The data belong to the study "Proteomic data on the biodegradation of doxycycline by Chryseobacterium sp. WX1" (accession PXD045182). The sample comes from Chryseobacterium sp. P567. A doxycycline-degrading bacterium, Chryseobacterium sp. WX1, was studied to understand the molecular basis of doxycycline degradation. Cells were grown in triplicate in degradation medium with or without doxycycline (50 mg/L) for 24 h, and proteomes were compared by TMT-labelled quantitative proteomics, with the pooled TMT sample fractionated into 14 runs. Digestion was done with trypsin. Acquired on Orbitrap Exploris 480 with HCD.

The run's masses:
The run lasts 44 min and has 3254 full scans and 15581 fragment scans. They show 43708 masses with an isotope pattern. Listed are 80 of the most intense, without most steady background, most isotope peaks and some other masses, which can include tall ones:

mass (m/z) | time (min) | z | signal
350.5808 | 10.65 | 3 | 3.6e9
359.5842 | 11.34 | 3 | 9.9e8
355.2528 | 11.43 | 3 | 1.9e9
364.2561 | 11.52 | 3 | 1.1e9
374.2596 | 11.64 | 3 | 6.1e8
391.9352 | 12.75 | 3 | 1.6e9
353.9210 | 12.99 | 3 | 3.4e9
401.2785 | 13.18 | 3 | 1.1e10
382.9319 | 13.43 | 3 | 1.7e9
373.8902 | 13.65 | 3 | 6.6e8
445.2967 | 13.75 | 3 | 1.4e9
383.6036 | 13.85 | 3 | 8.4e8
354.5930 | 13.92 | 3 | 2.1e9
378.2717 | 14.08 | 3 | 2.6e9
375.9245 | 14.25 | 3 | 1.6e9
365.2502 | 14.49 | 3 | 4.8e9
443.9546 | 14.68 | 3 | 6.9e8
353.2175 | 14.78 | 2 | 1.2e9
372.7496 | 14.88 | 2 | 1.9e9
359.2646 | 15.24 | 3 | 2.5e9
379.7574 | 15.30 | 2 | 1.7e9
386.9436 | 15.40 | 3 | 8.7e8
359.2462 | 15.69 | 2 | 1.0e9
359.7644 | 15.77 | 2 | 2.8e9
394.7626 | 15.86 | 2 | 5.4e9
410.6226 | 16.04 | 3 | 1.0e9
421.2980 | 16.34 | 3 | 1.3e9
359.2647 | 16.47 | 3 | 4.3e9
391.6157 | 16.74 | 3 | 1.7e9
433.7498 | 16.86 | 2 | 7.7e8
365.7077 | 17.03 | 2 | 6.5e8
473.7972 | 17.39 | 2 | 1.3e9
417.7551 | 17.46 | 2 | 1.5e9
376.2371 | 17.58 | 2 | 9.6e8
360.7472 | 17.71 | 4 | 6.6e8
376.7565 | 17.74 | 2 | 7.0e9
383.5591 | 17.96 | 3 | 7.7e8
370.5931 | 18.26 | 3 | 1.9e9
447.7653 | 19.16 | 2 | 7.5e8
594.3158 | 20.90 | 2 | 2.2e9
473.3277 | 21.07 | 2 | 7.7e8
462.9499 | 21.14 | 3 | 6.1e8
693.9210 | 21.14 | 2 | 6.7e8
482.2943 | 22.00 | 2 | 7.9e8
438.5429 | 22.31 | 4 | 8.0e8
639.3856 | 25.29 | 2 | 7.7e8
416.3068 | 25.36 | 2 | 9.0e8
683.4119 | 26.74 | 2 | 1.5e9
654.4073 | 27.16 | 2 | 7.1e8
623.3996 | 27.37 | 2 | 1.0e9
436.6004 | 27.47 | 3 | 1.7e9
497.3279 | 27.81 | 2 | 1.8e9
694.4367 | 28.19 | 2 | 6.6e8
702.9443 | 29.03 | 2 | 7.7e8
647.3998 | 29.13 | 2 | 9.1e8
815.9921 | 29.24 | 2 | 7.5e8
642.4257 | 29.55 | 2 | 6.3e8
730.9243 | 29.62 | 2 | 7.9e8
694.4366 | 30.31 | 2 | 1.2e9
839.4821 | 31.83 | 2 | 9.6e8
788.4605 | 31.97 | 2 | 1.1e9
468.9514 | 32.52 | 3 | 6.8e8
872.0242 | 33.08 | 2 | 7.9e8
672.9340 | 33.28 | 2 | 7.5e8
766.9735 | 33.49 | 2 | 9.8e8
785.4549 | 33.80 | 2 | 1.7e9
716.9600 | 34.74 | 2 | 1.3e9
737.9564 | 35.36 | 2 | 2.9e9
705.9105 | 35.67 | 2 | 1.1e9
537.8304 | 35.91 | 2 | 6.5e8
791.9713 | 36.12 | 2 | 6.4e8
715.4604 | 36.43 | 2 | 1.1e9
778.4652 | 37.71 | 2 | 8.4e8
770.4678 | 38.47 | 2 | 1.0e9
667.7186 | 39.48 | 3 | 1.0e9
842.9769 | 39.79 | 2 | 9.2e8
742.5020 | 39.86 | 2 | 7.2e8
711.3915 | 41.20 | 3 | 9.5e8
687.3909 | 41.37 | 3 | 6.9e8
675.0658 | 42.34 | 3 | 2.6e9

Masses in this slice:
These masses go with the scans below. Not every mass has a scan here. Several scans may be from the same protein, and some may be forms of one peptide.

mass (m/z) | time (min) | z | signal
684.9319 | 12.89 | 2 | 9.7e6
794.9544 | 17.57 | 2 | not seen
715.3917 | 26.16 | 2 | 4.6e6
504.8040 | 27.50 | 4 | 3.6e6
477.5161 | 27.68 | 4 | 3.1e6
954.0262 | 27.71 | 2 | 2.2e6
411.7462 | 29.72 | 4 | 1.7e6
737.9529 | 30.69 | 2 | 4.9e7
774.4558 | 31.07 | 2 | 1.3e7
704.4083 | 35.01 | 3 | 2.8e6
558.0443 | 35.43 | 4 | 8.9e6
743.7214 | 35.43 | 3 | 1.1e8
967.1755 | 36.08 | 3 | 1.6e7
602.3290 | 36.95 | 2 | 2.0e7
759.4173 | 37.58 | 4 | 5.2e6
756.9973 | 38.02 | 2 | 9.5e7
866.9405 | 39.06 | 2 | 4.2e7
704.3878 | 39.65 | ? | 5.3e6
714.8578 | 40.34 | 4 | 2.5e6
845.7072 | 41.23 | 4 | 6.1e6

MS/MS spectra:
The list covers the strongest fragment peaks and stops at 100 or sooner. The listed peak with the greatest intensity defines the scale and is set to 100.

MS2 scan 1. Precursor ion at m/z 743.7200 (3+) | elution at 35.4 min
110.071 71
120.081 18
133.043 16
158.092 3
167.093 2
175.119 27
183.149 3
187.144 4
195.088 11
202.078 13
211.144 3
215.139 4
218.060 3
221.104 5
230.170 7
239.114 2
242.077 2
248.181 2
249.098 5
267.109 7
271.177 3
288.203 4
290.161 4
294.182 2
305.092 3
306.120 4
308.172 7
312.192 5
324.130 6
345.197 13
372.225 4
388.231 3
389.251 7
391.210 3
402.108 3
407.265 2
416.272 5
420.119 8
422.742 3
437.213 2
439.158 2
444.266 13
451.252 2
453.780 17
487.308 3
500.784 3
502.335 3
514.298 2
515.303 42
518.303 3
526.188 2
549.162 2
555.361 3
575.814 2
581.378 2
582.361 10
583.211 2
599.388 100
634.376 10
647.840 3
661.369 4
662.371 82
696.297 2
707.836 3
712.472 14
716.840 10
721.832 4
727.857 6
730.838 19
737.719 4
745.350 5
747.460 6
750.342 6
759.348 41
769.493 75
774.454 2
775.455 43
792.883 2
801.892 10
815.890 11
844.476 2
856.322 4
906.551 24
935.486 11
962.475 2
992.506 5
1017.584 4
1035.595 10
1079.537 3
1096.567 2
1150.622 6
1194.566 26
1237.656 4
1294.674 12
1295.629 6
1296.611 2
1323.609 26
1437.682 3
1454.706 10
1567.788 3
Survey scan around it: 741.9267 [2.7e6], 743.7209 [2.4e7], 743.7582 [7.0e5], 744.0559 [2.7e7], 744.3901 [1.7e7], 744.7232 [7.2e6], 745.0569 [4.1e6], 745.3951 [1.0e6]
Peaks accounted for:
599.388: y5
662.371: b4
769.493: y7
110.071: immonium H
775.455: b5
515.303: b3
759.348: b12++
175.119: y1
1194.566: b9
1323.609: b10
906.551: y8
730.838: b11++
120.081: immonium F
453.780: y8++
133.043: immonium C(cam)
712.472: y6
444.266: b2
345.197: b1
1294.674: y12
935.486: b6
815.890: b13++
195.088: int. HG
1454.706: y13
1035.595: y9
634.376: a4
582.361: y5-NH3
420.119: int. C(cam)GSD
267.109: int. EH
389.251: y3
230.170: cleaved tag
308.172: int. HGI
324.130: int. EHG
747.460: a5
1150.622: y10
750.342: b12-H2O++
727.857: y13++
992.506: b7
312.192: int. PIT
416.272: a2
249.098: int. EH-H2O
372.225: y3-NH3
737.719: parent-H2O+++
1237.656: y11
1017.584: y9-H2O
215.139: int. IT
187.144: int. IT-CO
288.203: y2
306.120: int. EHG-H2O
721.832: b11-H2O++
1079.537: b8
158.092: y1-NH3
218.060: int. C(cam)G
183.149: int. IP-CO
1567.788: y14
271.177: y2-NH3
1437.682: y13-NH3
487.308: a3
518.303: y9++
502.335: y4
305.092: int. C(cam)GS
211.144: int. IP
647.840: y12++
294.182: int. PIT-H2O
167.093: int. HG-CO
581.378: y5-H2O
962.475: b16-H2O++
437.213: int. EHGI
575.814: y10++
439.158: int. DEHG
239.114: int. EH-CO
Leading candidate: (tmt)-DVAFIC(cam)GSDEHGIPITIR [almost certain]

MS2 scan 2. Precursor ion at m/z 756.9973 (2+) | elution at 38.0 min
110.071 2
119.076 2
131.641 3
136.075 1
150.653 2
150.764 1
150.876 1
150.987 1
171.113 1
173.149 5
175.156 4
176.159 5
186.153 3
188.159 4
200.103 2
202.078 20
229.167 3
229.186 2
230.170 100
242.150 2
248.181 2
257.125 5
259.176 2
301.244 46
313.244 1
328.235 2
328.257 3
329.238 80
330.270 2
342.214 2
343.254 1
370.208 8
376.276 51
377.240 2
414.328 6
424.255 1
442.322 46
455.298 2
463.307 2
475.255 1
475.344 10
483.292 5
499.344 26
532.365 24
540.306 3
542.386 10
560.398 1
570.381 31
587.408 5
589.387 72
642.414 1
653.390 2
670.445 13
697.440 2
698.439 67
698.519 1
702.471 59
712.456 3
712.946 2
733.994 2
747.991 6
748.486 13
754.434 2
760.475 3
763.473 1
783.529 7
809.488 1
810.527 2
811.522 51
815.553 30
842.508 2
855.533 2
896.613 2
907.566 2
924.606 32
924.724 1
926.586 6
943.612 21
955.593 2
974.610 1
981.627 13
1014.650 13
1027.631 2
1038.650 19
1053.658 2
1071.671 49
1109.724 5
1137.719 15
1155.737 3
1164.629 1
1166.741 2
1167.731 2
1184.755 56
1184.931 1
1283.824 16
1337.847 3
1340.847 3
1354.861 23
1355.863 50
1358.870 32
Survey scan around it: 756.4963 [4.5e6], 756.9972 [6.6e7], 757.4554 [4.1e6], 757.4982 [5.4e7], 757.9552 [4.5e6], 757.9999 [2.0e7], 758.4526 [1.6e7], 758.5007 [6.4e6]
Peaks accounted for:
230.170: cleaved tag
329.238: b1
589.387: y4
698.439: b5
702.471: y5
1184.755: y10
376.276: y1
811.522: b6
1071.671: y9
301.244: a1
442.322: b2
924.606: b7
570.381: b4
815.553: y6
499.344: b3
532.365: y3
943.612: y7
1038.650: b9
1137.719: b10
981.627: b8
670.445: a5
1014.650: y8
748.486: parent-NH3++
542.386: a4
475.344: y2
370.208: int. LGAQ
783.529: a6
414.328: a2
926.586: y7-NH3
747.991: parent-H2O++
1109.724: a10
257.125: int. GAQ
1167.731: y10-NH3
200.103: int. AQ
896.613: a7
242.150: int. QI
171.113: int. LG
Leading candidate: (tmt)-VLGAQILGGVK(tmt) [almost certain]

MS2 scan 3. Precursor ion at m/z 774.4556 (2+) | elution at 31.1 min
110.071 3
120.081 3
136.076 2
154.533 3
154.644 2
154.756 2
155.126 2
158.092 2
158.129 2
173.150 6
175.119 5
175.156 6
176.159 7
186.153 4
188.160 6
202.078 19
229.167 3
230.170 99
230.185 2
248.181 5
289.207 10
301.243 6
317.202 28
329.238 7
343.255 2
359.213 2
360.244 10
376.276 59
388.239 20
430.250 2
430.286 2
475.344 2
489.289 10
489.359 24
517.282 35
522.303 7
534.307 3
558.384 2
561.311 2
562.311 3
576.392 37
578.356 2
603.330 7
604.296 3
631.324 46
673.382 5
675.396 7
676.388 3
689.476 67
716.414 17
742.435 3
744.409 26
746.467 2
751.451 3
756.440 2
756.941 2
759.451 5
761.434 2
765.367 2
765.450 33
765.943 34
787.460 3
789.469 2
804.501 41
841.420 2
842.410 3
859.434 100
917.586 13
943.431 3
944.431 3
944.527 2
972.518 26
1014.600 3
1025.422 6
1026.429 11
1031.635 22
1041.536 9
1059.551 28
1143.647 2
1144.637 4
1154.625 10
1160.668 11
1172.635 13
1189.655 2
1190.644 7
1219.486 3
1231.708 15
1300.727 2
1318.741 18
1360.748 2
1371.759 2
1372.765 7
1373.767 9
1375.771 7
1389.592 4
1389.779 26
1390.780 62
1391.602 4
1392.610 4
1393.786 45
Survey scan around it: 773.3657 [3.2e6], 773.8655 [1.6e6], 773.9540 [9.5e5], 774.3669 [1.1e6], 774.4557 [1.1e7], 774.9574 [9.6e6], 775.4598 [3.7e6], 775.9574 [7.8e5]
Peaks accounted for:
859.434: b6
230.170: cleaved tag
689.476: y4
376.276: y1
631.324: b4
804.501: y5
576.392: y3
517.282: b3
765.943: parent-NH3++
765.450: parent-H2O++
317.202: b1
1059.551: b8
744.409: b5
972.518: b7
489.359: y2
1031.635: y7
388.239: b2
716.414: a5
1231.708: y9
917.586: y6
1172.635: b9
1160.668: y8
289.207: a1
1154.625: b9-H2O
489.289: a3
360.244: a2
1041.536: b8-H2O
603.330: a4
1144.637: a9
842.410: b6-NH3
1014.600: y7-NH3
1143.647: y8-NH3
944.527: a7
558.384: y3-H2O
841.420: b6-H2O
Leading candidate: (tmt)-SAENIDLSLK(tmt) [almost certain]

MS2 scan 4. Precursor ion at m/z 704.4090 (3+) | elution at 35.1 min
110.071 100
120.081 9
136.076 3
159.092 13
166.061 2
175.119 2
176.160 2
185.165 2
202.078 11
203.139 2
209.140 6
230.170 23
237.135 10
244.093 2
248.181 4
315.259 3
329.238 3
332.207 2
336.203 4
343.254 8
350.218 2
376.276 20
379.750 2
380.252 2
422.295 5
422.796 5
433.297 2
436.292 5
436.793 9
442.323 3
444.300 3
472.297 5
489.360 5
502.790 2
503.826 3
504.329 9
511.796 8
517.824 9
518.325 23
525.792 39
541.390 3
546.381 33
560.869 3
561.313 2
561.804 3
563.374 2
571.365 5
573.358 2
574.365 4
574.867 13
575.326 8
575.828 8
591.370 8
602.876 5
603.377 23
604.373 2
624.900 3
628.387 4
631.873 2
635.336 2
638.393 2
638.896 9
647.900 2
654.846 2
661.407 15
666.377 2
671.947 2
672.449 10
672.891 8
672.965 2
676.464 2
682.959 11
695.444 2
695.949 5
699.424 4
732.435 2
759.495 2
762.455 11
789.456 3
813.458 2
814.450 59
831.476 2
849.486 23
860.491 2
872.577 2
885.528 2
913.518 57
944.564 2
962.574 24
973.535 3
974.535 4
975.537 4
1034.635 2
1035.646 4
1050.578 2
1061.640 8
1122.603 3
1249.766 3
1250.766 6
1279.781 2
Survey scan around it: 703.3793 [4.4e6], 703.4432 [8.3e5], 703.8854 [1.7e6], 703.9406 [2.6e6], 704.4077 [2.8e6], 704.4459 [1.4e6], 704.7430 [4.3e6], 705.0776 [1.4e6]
Peaks accounted for:
110.071: immonium H
814.450: b6
913.518: b7
525.792: b8++
546.381: y3
962.574: y7
230.170: cleaved tag
849.486: y6
376.276: y1
661.407: y4
762.455: y5
237.135: int. VH
575.828: b9++ iso1
1061.640: y8
343.254: b1
575.326: b9++
209.140: int. VH-CO
472.297: b2
571.365: b3
489.360: y2
336.203: int. VHV
699.424: b5
628.387: b4
315.259: a1
444.300: a2
944.564: y7-H2O
885.528: a7
350.218: int. HVL
244.093: int. GAD
1050.578: b8
831.476: y6-H2O
631.873: b10++
666.377: b11-H2O++
Leading candidate: (tmt)-LEVGADVHVLSTN(deam)GLK(tmt) [almost certain]

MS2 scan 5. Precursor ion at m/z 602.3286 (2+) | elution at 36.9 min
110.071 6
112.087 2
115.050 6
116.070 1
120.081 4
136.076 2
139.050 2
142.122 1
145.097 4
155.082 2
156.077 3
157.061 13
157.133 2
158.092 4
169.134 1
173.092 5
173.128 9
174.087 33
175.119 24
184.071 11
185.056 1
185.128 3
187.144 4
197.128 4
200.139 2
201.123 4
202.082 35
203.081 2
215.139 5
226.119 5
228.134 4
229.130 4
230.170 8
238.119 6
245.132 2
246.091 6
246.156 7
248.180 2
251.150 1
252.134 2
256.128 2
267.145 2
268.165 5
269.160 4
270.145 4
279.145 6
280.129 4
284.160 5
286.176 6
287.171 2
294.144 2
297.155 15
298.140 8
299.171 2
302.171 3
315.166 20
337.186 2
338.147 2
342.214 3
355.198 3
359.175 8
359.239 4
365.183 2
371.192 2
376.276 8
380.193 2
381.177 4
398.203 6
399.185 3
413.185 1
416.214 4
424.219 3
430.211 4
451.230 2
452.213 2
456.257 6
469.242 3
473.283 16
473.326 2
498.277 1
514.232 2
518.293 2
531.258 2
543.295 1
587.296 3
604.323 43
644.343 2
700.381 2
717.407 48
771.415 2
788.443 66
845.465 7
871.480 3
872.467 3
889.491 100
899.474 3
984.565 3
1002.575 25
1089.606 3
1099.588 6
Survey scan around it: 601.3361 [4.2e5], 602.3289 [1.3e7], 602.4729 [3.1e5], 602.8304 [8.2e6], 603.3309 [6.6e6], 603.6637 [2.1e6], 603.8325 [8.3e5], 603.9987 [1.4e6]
Peaks accounted for:
889.491: y8
788.443: y7
717.407: y6
604.323: y5
202.082: b2
174.087: a2
1002.575: y9
175.119: y1
315.166: b3
473.283: y4
297.155: b3-H2O
184.071: b2-H2O
173.128: int. SL-CO
359.175: int. LMN
298.140: b3-NH3
246.156: y2
398.203: b4-H2O
286.176: int. LTA
246.091: int. MN
456.257: y4-NH3
215.139: int. LT
173.092: int. TA
268.165: int. LTA-H2O
284.160: int. SLT-H2O
359.239: y3
197.128: int. LT-H2O
158.092: y1-NH3
201.123: int. SL
229.130: y2-NH3
145.097: int. TA-CO
430.211: int. ALMN
187.144: int. LT-CO
416.214: b4
228.134: int. NL
984.565: y9-H2O
587.296: y5-NH3
342.214: y3-NH3
1089.606: y10
872.467: y8-NH3
871.480: y8-H2O
302.171: int. SLT
469.242: b5-H2O
185.128: int. AL
399.185: b4-NH3
157.133: int. AL-CO
299.171: int. NLA
200.139: int. NL-CO
771.415: y7-NH3
700.381: y6-NH3
112.087: immonium R-NH3
287.171: a3
245.132: int. LM
155.082: int. TA-H2O
185.056: b2-NH3
Leading candidate: NSLTALMNLAR [almost certain]

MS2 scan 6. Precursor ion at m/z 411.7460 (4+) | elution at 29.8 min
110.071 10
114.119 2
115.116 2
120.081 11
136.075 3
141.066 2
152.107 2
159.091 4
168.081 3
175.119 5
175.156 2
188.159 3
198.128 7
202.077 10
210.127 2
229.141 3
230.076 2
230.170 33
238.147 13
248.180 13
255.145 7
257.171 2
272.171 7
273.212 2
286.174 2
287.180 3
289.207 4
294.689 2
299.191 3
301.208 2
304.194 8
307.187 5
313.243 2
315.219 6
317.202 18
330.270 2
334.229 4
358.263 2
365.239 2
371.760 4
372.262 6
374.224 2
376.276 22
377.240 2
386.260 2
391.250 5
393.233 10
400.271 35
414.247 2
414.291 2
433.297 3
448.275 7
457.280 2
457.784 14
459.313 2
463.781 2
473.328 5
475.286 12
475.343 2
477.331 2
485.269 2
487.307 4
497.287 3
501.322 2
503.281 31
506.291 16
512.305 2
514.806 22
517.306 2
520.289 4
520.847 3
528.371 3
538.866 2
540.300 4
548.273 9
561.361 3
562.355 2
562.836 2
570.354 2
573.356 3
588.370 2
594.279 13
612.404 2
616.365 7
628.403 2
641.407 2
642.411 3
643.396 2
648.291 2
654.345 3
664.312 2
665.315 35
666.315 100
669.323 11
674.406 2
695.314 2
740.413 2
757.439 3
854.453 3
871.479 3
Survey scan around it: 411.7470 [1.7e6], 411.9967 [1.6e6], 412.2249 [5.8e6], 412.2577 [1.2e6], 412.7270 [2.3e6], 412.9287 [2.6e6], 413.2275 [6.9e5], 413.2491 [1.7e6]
Peaks accounted for:
400.271: y5++
230.170: cleaved tag
503.281: b2
514.806: y7++
317.202: b1
506.291: y7-NH3++
457.784: y6++
475.286: a2
272.171: y2
616.365: b3
255.145: y2-NH3
315.219: y3++
175.119: y1
159.091: immonium W
289.207: a1
371.760: y4++
528.371: int. GLK(tmt)
485.269: b2-H2O
562.836: y8-NH3++
643.396: int. DGLK(tmt)
588.370: a3
612.404: y3-NH3
Leading candidate: (tmt)-SWLNDGLK(tmt)PR [almost certain]

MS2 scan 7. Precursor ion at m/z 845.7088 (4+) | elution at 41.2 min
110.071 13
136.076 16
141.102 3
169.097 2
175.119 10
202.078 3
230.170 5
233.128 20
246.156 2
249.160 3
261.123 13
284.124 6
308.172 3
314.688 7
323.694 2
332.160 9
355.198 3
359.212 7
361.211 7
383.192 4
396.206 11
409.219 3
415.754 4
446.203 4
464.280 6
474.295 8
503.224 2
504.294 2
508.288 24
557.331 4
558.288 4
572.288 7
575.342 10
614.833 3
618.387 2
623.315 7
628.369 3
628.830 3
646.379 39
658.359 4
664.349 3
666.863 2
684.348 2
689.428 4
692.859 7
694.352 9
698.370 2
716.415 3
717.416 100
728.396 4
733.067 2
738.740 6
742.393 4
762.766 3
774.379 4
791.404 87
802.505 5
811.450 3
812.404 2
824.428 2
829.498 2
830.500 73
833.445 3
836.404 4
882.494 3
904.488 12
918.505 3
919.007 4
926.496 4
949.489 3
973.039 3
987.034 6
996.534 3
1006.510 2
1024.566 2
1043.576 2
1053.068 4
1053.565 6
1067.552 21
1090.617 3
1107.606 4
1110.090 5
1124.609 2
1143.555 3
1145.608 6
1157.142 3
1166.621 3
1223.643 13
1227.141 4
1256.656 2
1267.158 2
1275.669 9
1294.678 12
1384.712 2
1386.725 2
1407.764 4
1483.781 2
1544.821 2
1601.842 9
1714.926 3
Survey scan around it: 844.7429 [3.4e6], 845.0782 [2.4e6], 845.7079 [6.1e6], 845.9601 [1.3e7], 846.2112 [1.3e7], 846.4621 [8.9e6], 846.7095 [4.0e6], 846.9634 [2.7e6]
Peaks accounted for:
717.416: b5
791.404: y7
830.500: b6
646.379: b4
508.288: y4
1067.552: y9
233.128: int. PY-CO
136.076: immonium Y
1223.643: y11
261.123: int. PY
110.071: immonium H
1294.678: y12
904.488: y8
396.206: y7++
575.342: b3
175.119: y1
332.160: int. PYA
1601.842: y15
1275.669: y24++
694.352: y6
474.295: b2
623.315: y5
361.211: b1
1053.565: y20++ iso1
987.034: b17++
284.124: int. PAD
738.740: b20+++
1145.608: y22++
230.170: cleaved tag
802.505: a6
1110.090: y21++
1407.764: y13
774.379: y7-NH3
557.331: b3-H2O
658.359: b17+++
446.203: int. PYAN
926.496: y17++
1107.606: b20++
919.007: b16++ iso1
383.192: int. PADV
1227.141: y23++
1053.068: y20++
833.445: b14++
628.369: b4-H2O
1166.621: y10
409.219: y3
918.505: b16++
141.102: int. PA-CO
1157.142: b21++
1714.926: y16
308.172: int. HIG
1090.617: b8
169.097: int. PA
503.224: int. PYANG
1544.821: y14
504.294: int. PVHIG
1024.566: y19++
1267.158: y24-NH3++
246.156: y2
618.387: a4
1043.576: b18++
Leading candidate: (tmt)-MITAALPYANGPVHIGHLAGVYIPADVYAR [almost certain]

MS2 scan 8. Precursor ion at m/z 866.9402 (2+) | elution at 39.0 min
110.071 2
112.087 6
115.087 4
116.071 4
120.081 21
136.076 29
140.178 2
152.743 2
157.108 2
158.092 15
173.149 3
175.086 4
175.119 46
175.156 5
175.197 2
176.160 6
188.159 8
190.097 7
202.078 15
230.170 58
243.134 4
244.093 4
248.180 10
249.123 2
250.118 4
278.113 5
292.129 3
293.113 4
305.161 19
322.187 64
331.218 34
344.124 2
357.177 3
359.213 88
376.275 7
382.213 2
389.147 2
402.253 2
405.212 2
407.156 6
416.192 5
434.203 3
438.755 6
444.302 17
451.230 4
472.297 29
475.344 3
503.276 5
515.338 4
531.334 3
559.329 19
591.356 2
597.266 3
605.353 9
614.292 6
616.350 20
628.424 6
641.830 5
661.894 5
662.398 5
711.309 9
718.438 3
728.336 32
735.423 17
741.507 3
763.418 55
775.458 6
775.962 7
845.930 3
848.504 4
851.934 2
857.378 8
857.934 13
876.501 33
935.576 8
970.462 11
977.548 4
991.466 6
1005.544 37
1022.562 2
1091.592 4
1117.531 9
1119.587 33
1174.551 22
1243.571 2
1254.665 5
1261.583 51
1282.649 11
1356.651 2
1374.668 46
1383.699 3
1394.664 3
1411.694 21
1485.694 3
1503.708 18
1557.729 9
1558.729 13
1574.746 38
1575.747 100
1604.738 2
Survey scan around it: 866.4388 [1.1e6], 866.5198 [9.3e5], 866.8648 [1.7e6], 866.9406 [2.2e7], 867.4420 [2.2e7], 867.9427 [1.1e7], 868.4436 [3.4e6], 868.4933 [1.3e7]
Peaks accounted for:
359.213: b1
322.187: y2
230.170: cleaved tag
763.418: b5
1261.583: y10
1374.668: y11
175.119: y1
1005.544: b7
331.218: a1
876.501: b6
1119.587: b8
728.336: y5
136.076: immonium Y
472.297: b2
1174.551: y9
120.081: immonium F
1411.694: b10
616.350: b4
305.161: y2-NH3
559.329: b3
735.423: a5
444.302: a2
158.092: y1-NH3
857.934: parent-H2O++
1282.649: b9
970.462: y7
1117.531: y8
711.309: y5-NH3
857.378: y6
614.292: y4
407.156: int. ENY
112.087: immonium R-NH3
278.113: int. NY
977.548: a7
250.118: int. NY-CO
293.113: int. YE
243.134: int. LE
848.504: a6
451.230: y3
1091.592: a8
244.093: int. EN
357.177: int. LEN
1394.664: b10-NH3
1383.699: a10
597.266: y4-NH3
531.334: a3
434.203: y3-NH3
292.129: int. SGF
1243.571: y10-H2O
405.212: int. ISGF
157.108: y1-H2O
389.147: int. ENY-H2O
1356.651: y11-H2O
Leading candidate: (tmt)-EISGFLENYEFR [almost certain]

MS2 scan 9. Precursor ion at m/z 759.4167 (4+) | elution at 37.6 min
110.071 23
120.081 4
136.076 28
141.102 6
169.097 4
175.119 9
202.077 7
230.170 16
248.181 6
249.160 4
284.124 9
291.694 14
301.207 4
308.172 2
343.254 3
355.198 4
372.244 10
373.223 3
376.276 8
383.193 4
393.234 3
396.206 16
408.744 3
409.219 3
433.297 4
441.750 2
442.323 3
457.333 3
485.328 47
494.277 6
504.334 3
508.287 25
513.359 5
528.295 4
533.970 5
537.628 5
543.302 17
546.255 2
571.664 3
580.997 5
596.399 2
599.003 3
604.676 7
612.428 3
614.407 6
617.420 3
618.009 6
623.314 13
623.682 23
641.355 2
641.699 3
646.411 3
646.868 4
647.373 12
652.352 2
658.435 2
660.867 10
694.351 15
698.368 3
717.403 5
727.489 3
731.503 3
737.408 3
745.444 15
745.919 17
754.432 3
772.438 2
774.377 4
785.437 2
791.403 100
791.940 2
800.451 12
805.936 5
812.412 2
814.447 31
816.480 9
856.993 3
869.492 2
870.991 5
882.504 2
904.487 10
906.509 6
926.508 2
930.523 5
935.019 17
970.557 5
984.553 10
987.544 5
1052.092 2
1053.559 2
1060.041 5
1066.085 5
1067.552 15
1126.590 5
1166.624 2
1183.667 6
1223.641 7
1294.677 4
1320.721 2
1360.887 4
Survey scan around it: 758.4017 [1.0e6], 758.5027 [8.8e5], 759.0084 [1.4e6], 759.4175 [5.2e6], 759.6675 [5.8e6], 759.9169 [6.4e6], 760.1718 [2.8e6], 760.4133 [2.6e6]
Compared with scan 7, the neutral mass is about 345.17 Da lighter. Shared peaks include that scan's y6, y7, y7++, y8, y9, y10, y11 and y12. Moved by the same mass, divided by the ion's charge: scan 7's b4 to 301.207 (b1 here), b5 to 372.244 (b2 here), b6 to 485.328 (b3 here), b8 to 745.444 (b5 here), b14++ to 660.867 (b11++ here).
Peaks accounted for:
791.403: y7
485.328: b3
814.447: b14++
136.076: immonium Y
508.287: y4
623.682: b17+++
110.071: immonium H
543.302: b14+++
745.919: b13++
935.019: b17++
396.206: y7++
230.170: cleaved tag
1067.552: y9
745.444: b5
694.351: y6
623.314: y5
904.487: y8
372.244: b2
984.553: b18++
660.867: b11++
175.119: y1
816.480: b6
284.124: int. PAD
1223.641: y11
604.676: b16+++
141.102: int. PA-CO
906.509: b16++
1183.667: b10
580.997: b15+++
987.544: b8
717.403: b12++
870.991: b15++
805.936: b14-NH3++
930.523: b7
1066.085: b19++
1294.677: y12
383.193: int. PADV
774.377: y7-NH3
169.097: int. PA
301.207: b1
737.408: b13-NH3++
409.219: y3
457.333: a3
1166.624: y10
652.352: b11-NH3++
308.172: int. HIG
546.255: int. PADVY
641.355: int. PVHIGH
1320.721: b11
Leading candidate: (tmt)-AALPYANGPVHIGHLAGVYIPADVYAR [almost certain]

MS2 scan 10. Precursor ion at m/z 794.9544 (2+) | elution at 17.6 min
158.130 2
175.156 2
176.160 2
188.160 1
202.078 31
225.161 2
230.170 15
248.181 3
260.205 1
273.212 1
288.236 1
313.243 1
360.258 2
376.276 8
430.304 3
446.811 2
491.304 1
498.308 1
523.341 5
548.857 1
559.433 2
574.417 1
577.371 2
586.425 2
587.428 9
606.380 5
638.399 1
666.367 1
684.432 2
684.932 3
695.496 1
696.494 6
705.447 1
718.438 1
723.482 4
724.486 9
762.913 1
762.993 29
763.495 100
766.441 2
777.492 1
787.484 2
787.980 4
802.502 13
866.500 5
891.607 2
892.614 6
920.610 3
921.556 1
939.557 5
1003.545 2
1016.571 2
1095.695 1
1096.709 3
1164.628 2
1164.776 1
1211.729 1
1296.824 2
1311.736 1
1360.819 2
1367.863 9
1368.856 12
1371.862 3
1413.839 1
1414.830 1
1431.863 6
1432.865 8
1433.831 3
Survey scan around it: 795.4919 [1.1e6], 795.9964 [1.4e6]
Peaks accounted for: none made
Leading candidate: unassigned

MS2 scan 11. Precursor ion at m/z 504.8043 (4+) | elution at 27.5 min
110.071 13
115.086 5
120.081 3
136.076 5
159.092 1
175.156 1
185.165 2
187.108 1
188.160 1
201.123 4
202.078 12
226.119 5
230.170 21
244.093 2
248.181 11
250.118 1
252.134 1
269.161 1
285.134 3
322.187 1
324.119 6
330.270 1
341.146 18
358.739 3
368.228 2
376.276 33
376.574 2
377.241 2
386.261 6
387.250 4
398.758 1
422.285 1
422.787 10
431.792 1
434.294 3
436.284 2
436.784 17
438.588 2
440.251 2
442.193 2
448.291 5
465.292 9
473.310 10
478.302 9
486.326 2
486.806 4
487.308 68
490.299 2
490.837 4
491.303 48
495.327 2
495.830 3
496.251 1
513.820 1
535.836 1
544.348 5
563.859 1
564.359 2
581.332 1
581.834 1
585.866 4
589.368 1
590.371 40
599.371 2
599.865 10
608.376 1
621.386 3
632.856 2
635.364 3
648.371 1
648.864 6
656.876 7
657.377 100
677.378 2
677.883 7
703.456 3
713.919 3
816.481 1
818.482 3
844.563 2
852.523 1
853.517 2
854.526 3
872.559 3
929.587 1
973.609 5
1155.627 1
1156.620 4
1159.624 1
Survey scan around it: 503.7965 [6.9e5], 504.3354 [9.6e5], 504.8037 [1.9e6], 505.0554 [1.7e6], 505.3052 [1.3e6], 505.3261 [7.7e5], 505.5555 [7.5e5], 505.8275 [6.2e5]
Peaks accounted for:
657.377: b8++
487.308: b5++
491.303: y2
590.371: y3
376.276: y1
230.170: cleaved tag
341.146: int. PQD
436.784: b4++
599.865: b7++
478.302: b5-H2O++
648.864: b8-NH3++
973.609: b5
226.119: int. PQ
201.123: int. VT
387.250: b3++
872.559: b4
818.482: y5
358.739: b2++
713.919: b9++
703.456: y4
244.093: int. QD
442.193: int. TPQD
844.563: a4
648.371: b8-H2O++
535.836: b6++
Leading candidate: (tmt)-K(tmt)EGVTPQDIVDK(tmt) [almost certain]

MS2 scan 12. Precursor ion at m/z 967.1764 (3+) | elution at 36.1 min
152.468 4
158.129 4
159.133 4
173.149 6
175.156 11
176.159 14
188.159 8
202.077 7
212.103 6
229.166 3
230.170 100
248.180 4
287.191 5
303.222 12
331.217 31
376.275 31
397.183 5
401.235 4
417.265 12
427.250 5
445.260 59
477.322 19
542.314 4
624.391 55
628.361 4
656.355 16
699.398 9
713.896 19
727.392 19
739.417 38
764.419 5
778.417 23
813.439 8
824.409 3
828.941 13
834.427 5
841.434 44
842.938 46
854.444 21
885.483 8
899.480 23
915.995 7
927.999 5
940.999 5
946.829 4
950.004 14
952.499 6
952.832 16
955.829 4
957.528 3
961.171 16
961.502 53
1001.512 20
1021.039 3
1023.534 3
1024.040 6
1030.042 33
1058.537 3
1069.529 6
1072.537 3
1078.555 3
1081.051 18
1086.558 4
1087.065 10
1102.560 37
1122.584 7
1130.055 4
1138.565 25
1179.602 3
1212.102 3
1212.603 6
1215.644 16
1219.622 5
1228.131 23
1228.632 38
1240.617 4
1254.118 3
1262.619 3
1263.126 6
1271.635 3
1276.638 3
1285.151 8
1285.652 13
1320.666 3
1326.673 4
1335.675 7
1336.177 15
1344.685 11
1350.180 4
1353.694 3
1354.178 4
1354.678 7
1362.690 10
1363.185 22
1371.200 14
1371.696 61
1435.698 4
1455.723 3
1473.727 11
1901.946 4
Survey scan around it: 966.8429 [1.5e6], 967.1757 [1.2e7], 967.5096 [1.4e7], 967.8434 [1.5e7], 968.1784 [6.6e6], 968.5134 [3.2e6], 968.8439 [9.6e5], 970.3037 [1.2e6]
Peaks accounted for:
230.170: cleaved tag
445.260: b2
624.391: y3
961.502: parent-NH3+++
842.938: b11++
841.434: b6
1228.632: y17++ iso1
739.417: y4
1102.560: y7
1030.042: y13++
376.275: y1
331.217: b1
1138.565: b16++
778.417: b10++
1228.131: y17++
899.480: b12++
854.444: y5
1001.512: y6
713.896: b9++
727.392: b5
477.322: y2
1081.051: b15++
961.171: parent-H2O+++
656.355: b4
1215.644: y8
950.004: b13++
1285.652: y18++ iso1
417.265: a2
303.222: a1
1473.727: y10
1344.685: y9
1087.065: y14++
699.398: a5
813.439: a6
1285.151: y18++
915.995: y11++
1122.584: y15++
1212.603: b17++ iso1
1069.529: b8
1024.040: b14++ iso1
212.103: int. NP
1263.126: b18++ iso1
427.250: b2-H2O
834.427: b11-NH3++
397.183: int. NPNA
940.999: b13-H2O++
1219.622: y17-NH3++
1130.055: b16-NH3++
542.314: b3
1326.673: y9-H2O
628.361: a4
1276.638: y18-NH3++
1212.102: b17++
1078.555: y14-NH3++
1179.602: y16++
1023.534: b14++
1455.723: y10-H2O
957.528: int. PMK(tmt)EEI
824.409: b6-NH3
1262.619: b18++
1072.537: b15-NH3++
1021.039: y13-H2O++
1254.118: b18-NH3++
Leading candidate: (tmt)-TNPNANPMK(tmt)EEITFDDFTK(tmt) [almost certain]

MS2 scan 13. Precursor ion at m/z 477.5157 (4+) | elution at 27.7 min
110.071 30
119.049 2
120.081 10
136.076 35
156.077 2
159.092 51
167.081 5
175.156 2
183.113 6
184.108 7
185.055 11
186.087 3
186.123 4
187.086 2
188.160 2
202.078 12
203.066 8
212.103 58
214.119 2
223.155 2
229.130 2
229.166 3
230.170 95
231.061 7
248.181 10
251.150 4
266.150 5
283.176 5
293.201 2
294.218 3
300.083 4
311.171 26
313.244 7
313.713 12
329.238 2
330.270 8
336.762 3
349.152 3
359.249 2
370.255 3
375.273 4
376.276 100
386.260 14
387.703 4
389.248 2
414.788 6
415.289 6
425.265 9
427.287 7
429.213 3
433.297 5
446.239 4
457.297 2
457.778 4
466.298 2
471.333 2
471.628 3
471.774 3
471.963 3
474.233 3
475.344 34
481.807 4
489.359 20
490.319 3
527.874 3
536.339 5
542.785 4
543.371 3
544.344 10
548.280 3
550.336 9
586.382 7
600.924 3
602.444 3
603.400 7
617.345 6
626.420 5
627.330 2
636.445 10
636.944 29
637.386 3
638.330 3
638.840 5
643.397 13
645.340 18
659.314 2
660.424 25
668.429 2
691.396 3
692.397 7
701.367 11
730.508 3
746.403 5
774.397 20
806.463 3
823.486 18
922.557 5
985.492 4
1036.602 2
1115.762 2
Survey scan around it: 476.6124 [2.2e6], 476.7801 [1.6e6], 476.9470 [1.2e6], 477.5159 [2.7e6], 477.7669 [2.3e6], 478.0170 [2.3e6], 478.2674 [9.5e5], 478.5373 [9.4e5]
Peaks accounted for:
376.276: y1
230.170: cleaved tag
159.092: immonium W
136.076: immonium Y
475.344: y2
311.171: int. PNV
660.424: y4
774.397: b4
823.486: y5
643.397: y4-NH3
203.066: a2
231.061: b2
603.400: y3
746.403: a4
922.557: y6
542.785: b7++
387.703: b4++
985.492: b6
806.463: y5-NH3
349.152: int. YGQ
474.233: int. PNVY
359.249: y1-NH3
1036.602: y7
659.314: int. PNVYGQ
668.429: int. K(tmt)PNV
Leading candidate: DDWK(tmt)PNVYGQVK(tmt) [almost certain]

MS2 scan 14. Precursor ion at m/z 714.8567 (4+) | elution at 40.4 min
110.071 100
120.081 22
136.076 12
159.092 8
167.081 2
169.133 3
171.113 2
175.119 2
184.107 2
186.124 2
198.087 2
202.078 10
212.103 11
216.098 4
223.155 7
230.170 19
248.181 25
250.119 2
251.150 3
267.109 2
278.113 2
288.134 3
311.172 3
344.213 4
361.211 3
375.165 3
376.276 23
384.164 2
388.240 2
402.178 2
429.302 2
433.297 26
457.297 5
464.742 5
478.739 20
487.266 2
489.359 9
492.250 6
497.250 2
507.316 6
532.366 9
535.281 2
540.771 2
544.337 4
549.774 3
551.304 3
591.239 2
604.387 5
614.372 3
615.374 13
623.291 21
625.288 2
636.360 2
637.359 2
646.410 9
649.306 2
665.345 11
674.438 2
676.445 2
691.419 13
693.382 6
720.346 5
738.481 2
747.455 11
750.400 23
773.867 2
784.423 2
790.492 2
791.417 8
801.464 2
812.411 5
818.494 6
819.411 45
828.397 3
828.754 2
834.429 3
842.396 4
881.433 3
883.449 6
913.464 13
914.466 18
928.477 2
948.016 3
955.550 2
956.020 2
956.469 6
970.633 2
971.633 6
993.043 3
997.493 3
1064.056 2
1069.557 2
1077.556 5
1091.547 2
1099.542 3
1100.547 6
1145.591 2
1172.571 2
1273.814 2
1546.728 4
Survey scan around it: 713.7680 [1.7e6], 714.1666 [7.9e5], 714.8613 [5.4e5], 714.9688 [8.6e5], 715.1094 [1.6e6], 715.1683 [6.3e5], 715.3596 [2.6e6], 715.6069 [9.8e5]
Peaks accounted for:
376.276: y1
120.081: immonium F
230.170: cleaved tag
691.419: y4
136.076: immonium Y
665.345: b4
489.359: y2
883.449: b6
812.411: b5
604.387: y3
997.493: b7
551.304: b3
388.240: b2
790.492: y5
784.423: a5
Leading candidate: (tmt)-SAYNFANTFSAVYDDGNVSDIK(tmt) [almost certain]

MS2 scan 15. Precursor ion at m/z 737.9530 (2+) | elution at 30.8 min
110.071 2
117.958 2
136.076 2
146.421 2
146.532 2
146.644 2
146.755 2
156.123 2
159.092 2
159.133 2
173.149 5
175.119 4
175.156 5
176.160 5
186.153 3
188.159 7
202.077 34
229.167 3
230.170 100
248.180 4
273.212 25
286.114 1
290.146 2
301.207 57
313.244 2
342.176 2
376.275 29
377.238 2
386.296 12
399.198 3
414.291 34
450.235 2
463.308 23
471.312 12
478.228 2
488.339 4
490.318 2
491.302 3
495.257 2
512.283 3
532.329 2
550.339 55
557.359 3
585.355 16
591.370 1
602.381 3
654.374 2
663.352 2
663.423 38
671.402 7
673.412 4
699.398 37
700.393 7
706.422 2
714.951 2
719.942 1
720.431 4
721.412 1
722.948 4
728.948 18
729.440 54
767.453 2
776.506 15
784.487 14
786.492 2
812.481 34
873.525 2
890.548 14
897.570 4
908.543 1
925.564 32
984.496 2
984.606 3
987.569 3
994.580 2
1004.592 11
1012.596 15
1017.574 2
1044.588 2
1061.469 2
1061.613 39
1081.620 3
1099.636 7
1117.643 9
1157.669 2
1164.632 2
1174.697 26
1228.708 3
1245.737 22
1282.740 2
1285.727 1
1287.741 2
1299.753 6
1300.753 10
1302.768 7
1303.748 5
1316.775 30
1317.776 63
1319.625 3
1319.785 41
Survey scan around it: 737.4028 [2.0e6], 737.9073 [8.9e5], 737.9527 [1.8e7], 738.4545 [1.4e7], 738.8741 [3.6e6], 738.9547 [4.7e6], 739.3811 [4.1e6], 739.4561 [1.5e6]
Peaks accounted for:
230.170: cleaved tag
301.207: b1
550.339: y3
729.440: parent-NH3++
1061.613: y8
663.423: y4
699.398: b5
812.481: b6
414.291: b2
925.564: b7
376.275: y1
1174.697: y9
273.212: a1
463.308: y2
728.948: parent-H2O++
585.355: b4
776.506: y5
1012.596: b8
784.487: a6
890.548: y6
386.296: a2
471.312: b3
1004.592: y7
1099.636: b9
671.402: a5
897.570: a7
557.359: a4
1081.620: b9-H2O
987.569: y7-NH3
984.606: a8
399.198: int. LGNN
1157.669: y9-NH3
873.525: y6-NH3
994.580: b8-H2O
1044.588: y8-NH3
532.329: y3-H2O
342.176: int. NNL
908.543: b7-NH3
286.114: int. GNN
Leading candidate: (tmt)-ALGNNLLSSK(tmt) [almost certain]

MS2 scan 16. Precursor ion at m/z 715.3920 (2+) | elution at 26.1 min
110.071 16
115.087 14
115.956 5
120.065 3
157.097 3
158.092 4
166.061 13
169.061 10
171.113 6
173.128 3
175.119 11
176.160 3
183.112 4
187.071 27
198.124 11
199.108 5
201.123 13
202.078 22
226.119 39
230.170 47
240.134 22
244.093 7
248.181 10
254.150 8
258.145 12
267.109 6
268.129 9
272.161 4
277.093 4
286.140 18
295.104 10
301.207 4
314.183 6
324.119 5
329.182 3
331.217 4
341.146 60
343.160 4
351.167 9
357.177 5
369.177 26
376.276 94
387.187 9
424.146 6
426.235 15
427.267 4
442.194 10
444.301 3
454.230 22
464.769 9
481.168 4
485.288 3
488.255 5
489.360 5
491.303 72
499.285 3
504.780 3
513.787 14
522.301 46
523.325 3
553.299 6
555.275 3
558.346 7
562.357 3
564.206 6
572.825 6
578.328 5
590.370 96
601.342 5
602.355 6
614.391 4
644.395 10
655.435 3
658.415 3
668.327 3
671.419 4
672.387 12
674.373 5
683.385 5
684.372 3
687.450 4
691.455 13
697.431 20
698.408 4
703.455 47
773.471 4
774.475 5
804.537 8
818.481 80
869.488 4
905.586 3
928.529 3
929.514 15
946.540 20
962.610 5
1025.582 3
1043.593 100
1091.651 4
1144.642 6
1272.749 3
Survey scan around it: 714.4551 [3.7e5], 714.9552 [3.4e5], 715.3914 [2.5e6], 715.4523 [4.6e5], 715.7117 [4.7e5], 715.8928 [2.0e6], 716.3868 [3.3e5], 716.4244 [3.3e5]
Compared with scan 11, the neutral mass is about 586.42 Da lighter. The peaks in common include that scan's y1, y2, y3, y4 and y5. Shifted by that mass: scan 11's b4 to 286.140 (b3 here), b5 to 387.187 (b4 here).
Peaks accounted for:
1043.593: y7
590.370: y3
376.276: y1
818.481: y5
491.303: y2
341.146: int. PQD
230.170: cleaved tag
703.455: y4
522.301: y7++
226.119: int. PQ
187.071: b2
369.177: b4-H2O
454.230: int. PQDI
946.540: y6
286.140: b3
426.235: int. VTPQ
929.514: y6-NH3
513.787: y7-NH3++
201.123: int. VT
258.145: a3
198.124: int. PQ-CO
169.061: b2-H2O
442.194: int. TPQD
268.129: b3-H2O
387.187: b4
464.769: y6-H2O++
244.093: int. QD
171.113: int. TP-CO
572.825: y8++
1144.642: y8
553.299: int. PQDIV
199.108: int. TP
357.177: int. QDI
183.112: int. VT-H2O
668.327: int. PQDIVD
173.128: int. VT-CO
928.529: y6-H2O
157.097: int. GV
1025.582: y7-H2O
Leading candidate: EGVTPQDIVDK(tmt) [almost certain]

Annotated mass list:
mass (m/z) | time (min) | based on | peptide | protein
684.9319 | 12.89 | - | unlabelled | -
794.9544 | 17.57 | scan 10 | unlabelled | -
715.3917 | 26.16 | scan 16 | EGVTPQDIVDK(tmt) | metG
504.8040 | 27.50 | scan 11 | (tmt)-K(tmt)EGVTPQDIVDK(tmt) | metG
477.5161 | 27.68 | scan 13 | DDWK(tmt)PNVYGQVK(tmt) | metG
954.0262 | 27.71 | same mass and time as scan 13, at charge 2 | DDWK(tmt)PNVYGQVK(tmt) | metG
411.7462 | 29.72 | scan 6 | (tmt)-SWLNDGLK(tmt)PR | metG
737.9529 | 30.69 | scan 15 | (tmt)-ALGNNLLSSK(tmt) | TonB-dependent receptor (A0A411DH30)
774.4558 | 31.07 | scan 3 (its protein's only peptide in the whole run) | (tmt)-SAENIDLSLK(tmt) | nadC (rests on one peptide)
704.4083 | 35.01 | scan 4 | (tmt)-LEVGADVHVLSTN(deam)GLK(tmt) | TonB-dependent receptor (A0A411DH30)
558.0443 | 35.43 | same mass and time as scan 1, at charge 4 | (tmt)-DVAFIC(cam)GSDEHGIPITIR | metG
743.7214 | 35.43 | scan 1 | (tmt)-DVAFIC(cam)GSDEHGIPITIR | metG
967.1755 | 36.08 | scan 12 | (tmt)-TNPNANPMK(tmt)EEITFDDFTK(tmt) | metG
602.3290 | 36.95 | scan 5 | NSLTALMNLAR | metG
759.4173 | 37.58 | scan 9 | (tmt)-AALPYANGPVHIGHLAGVYIPADVYAR | metG
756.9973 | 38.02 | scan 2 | (tmt)-VLGAQILGGVK(tmt) | TonB-dependent receptor (A0A411DH30)
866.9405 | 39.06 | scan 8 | (tmt)-EISGFLENYEFR | metG
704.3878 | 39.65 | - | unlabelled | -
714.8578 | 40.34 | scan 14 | (tmt)-SAYNFANTFSAVYDDGNVSDIK(tmt) | TonB-dependent receptor (A0A411DH30)
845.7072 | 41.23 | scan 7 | (tmt)-MITAALPYANGPVHIGHLAGVYIPADVYAR | metG

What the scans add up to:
- Scans 1, 5, 6, 7, 8, 9, 11, 12, 13 and 16: 10 peptides of Methionine--tRNA ligase (metG, A0A411DLZ0, Chryseobacterium indologenes). These scans cover residues 6-35, 43-60, 63-74, 210-231, 429-451 and 561-579 of its 678 residues.
- Scans 2, 4, 14 and 15: 4 peptides of TonB-dependent receptor (EU348_00040, A0A411DH30, Chryseobacterium indologenes). These scans cover residues 124-139, 423-444, 556-565 and 574-584 of its 587 residues.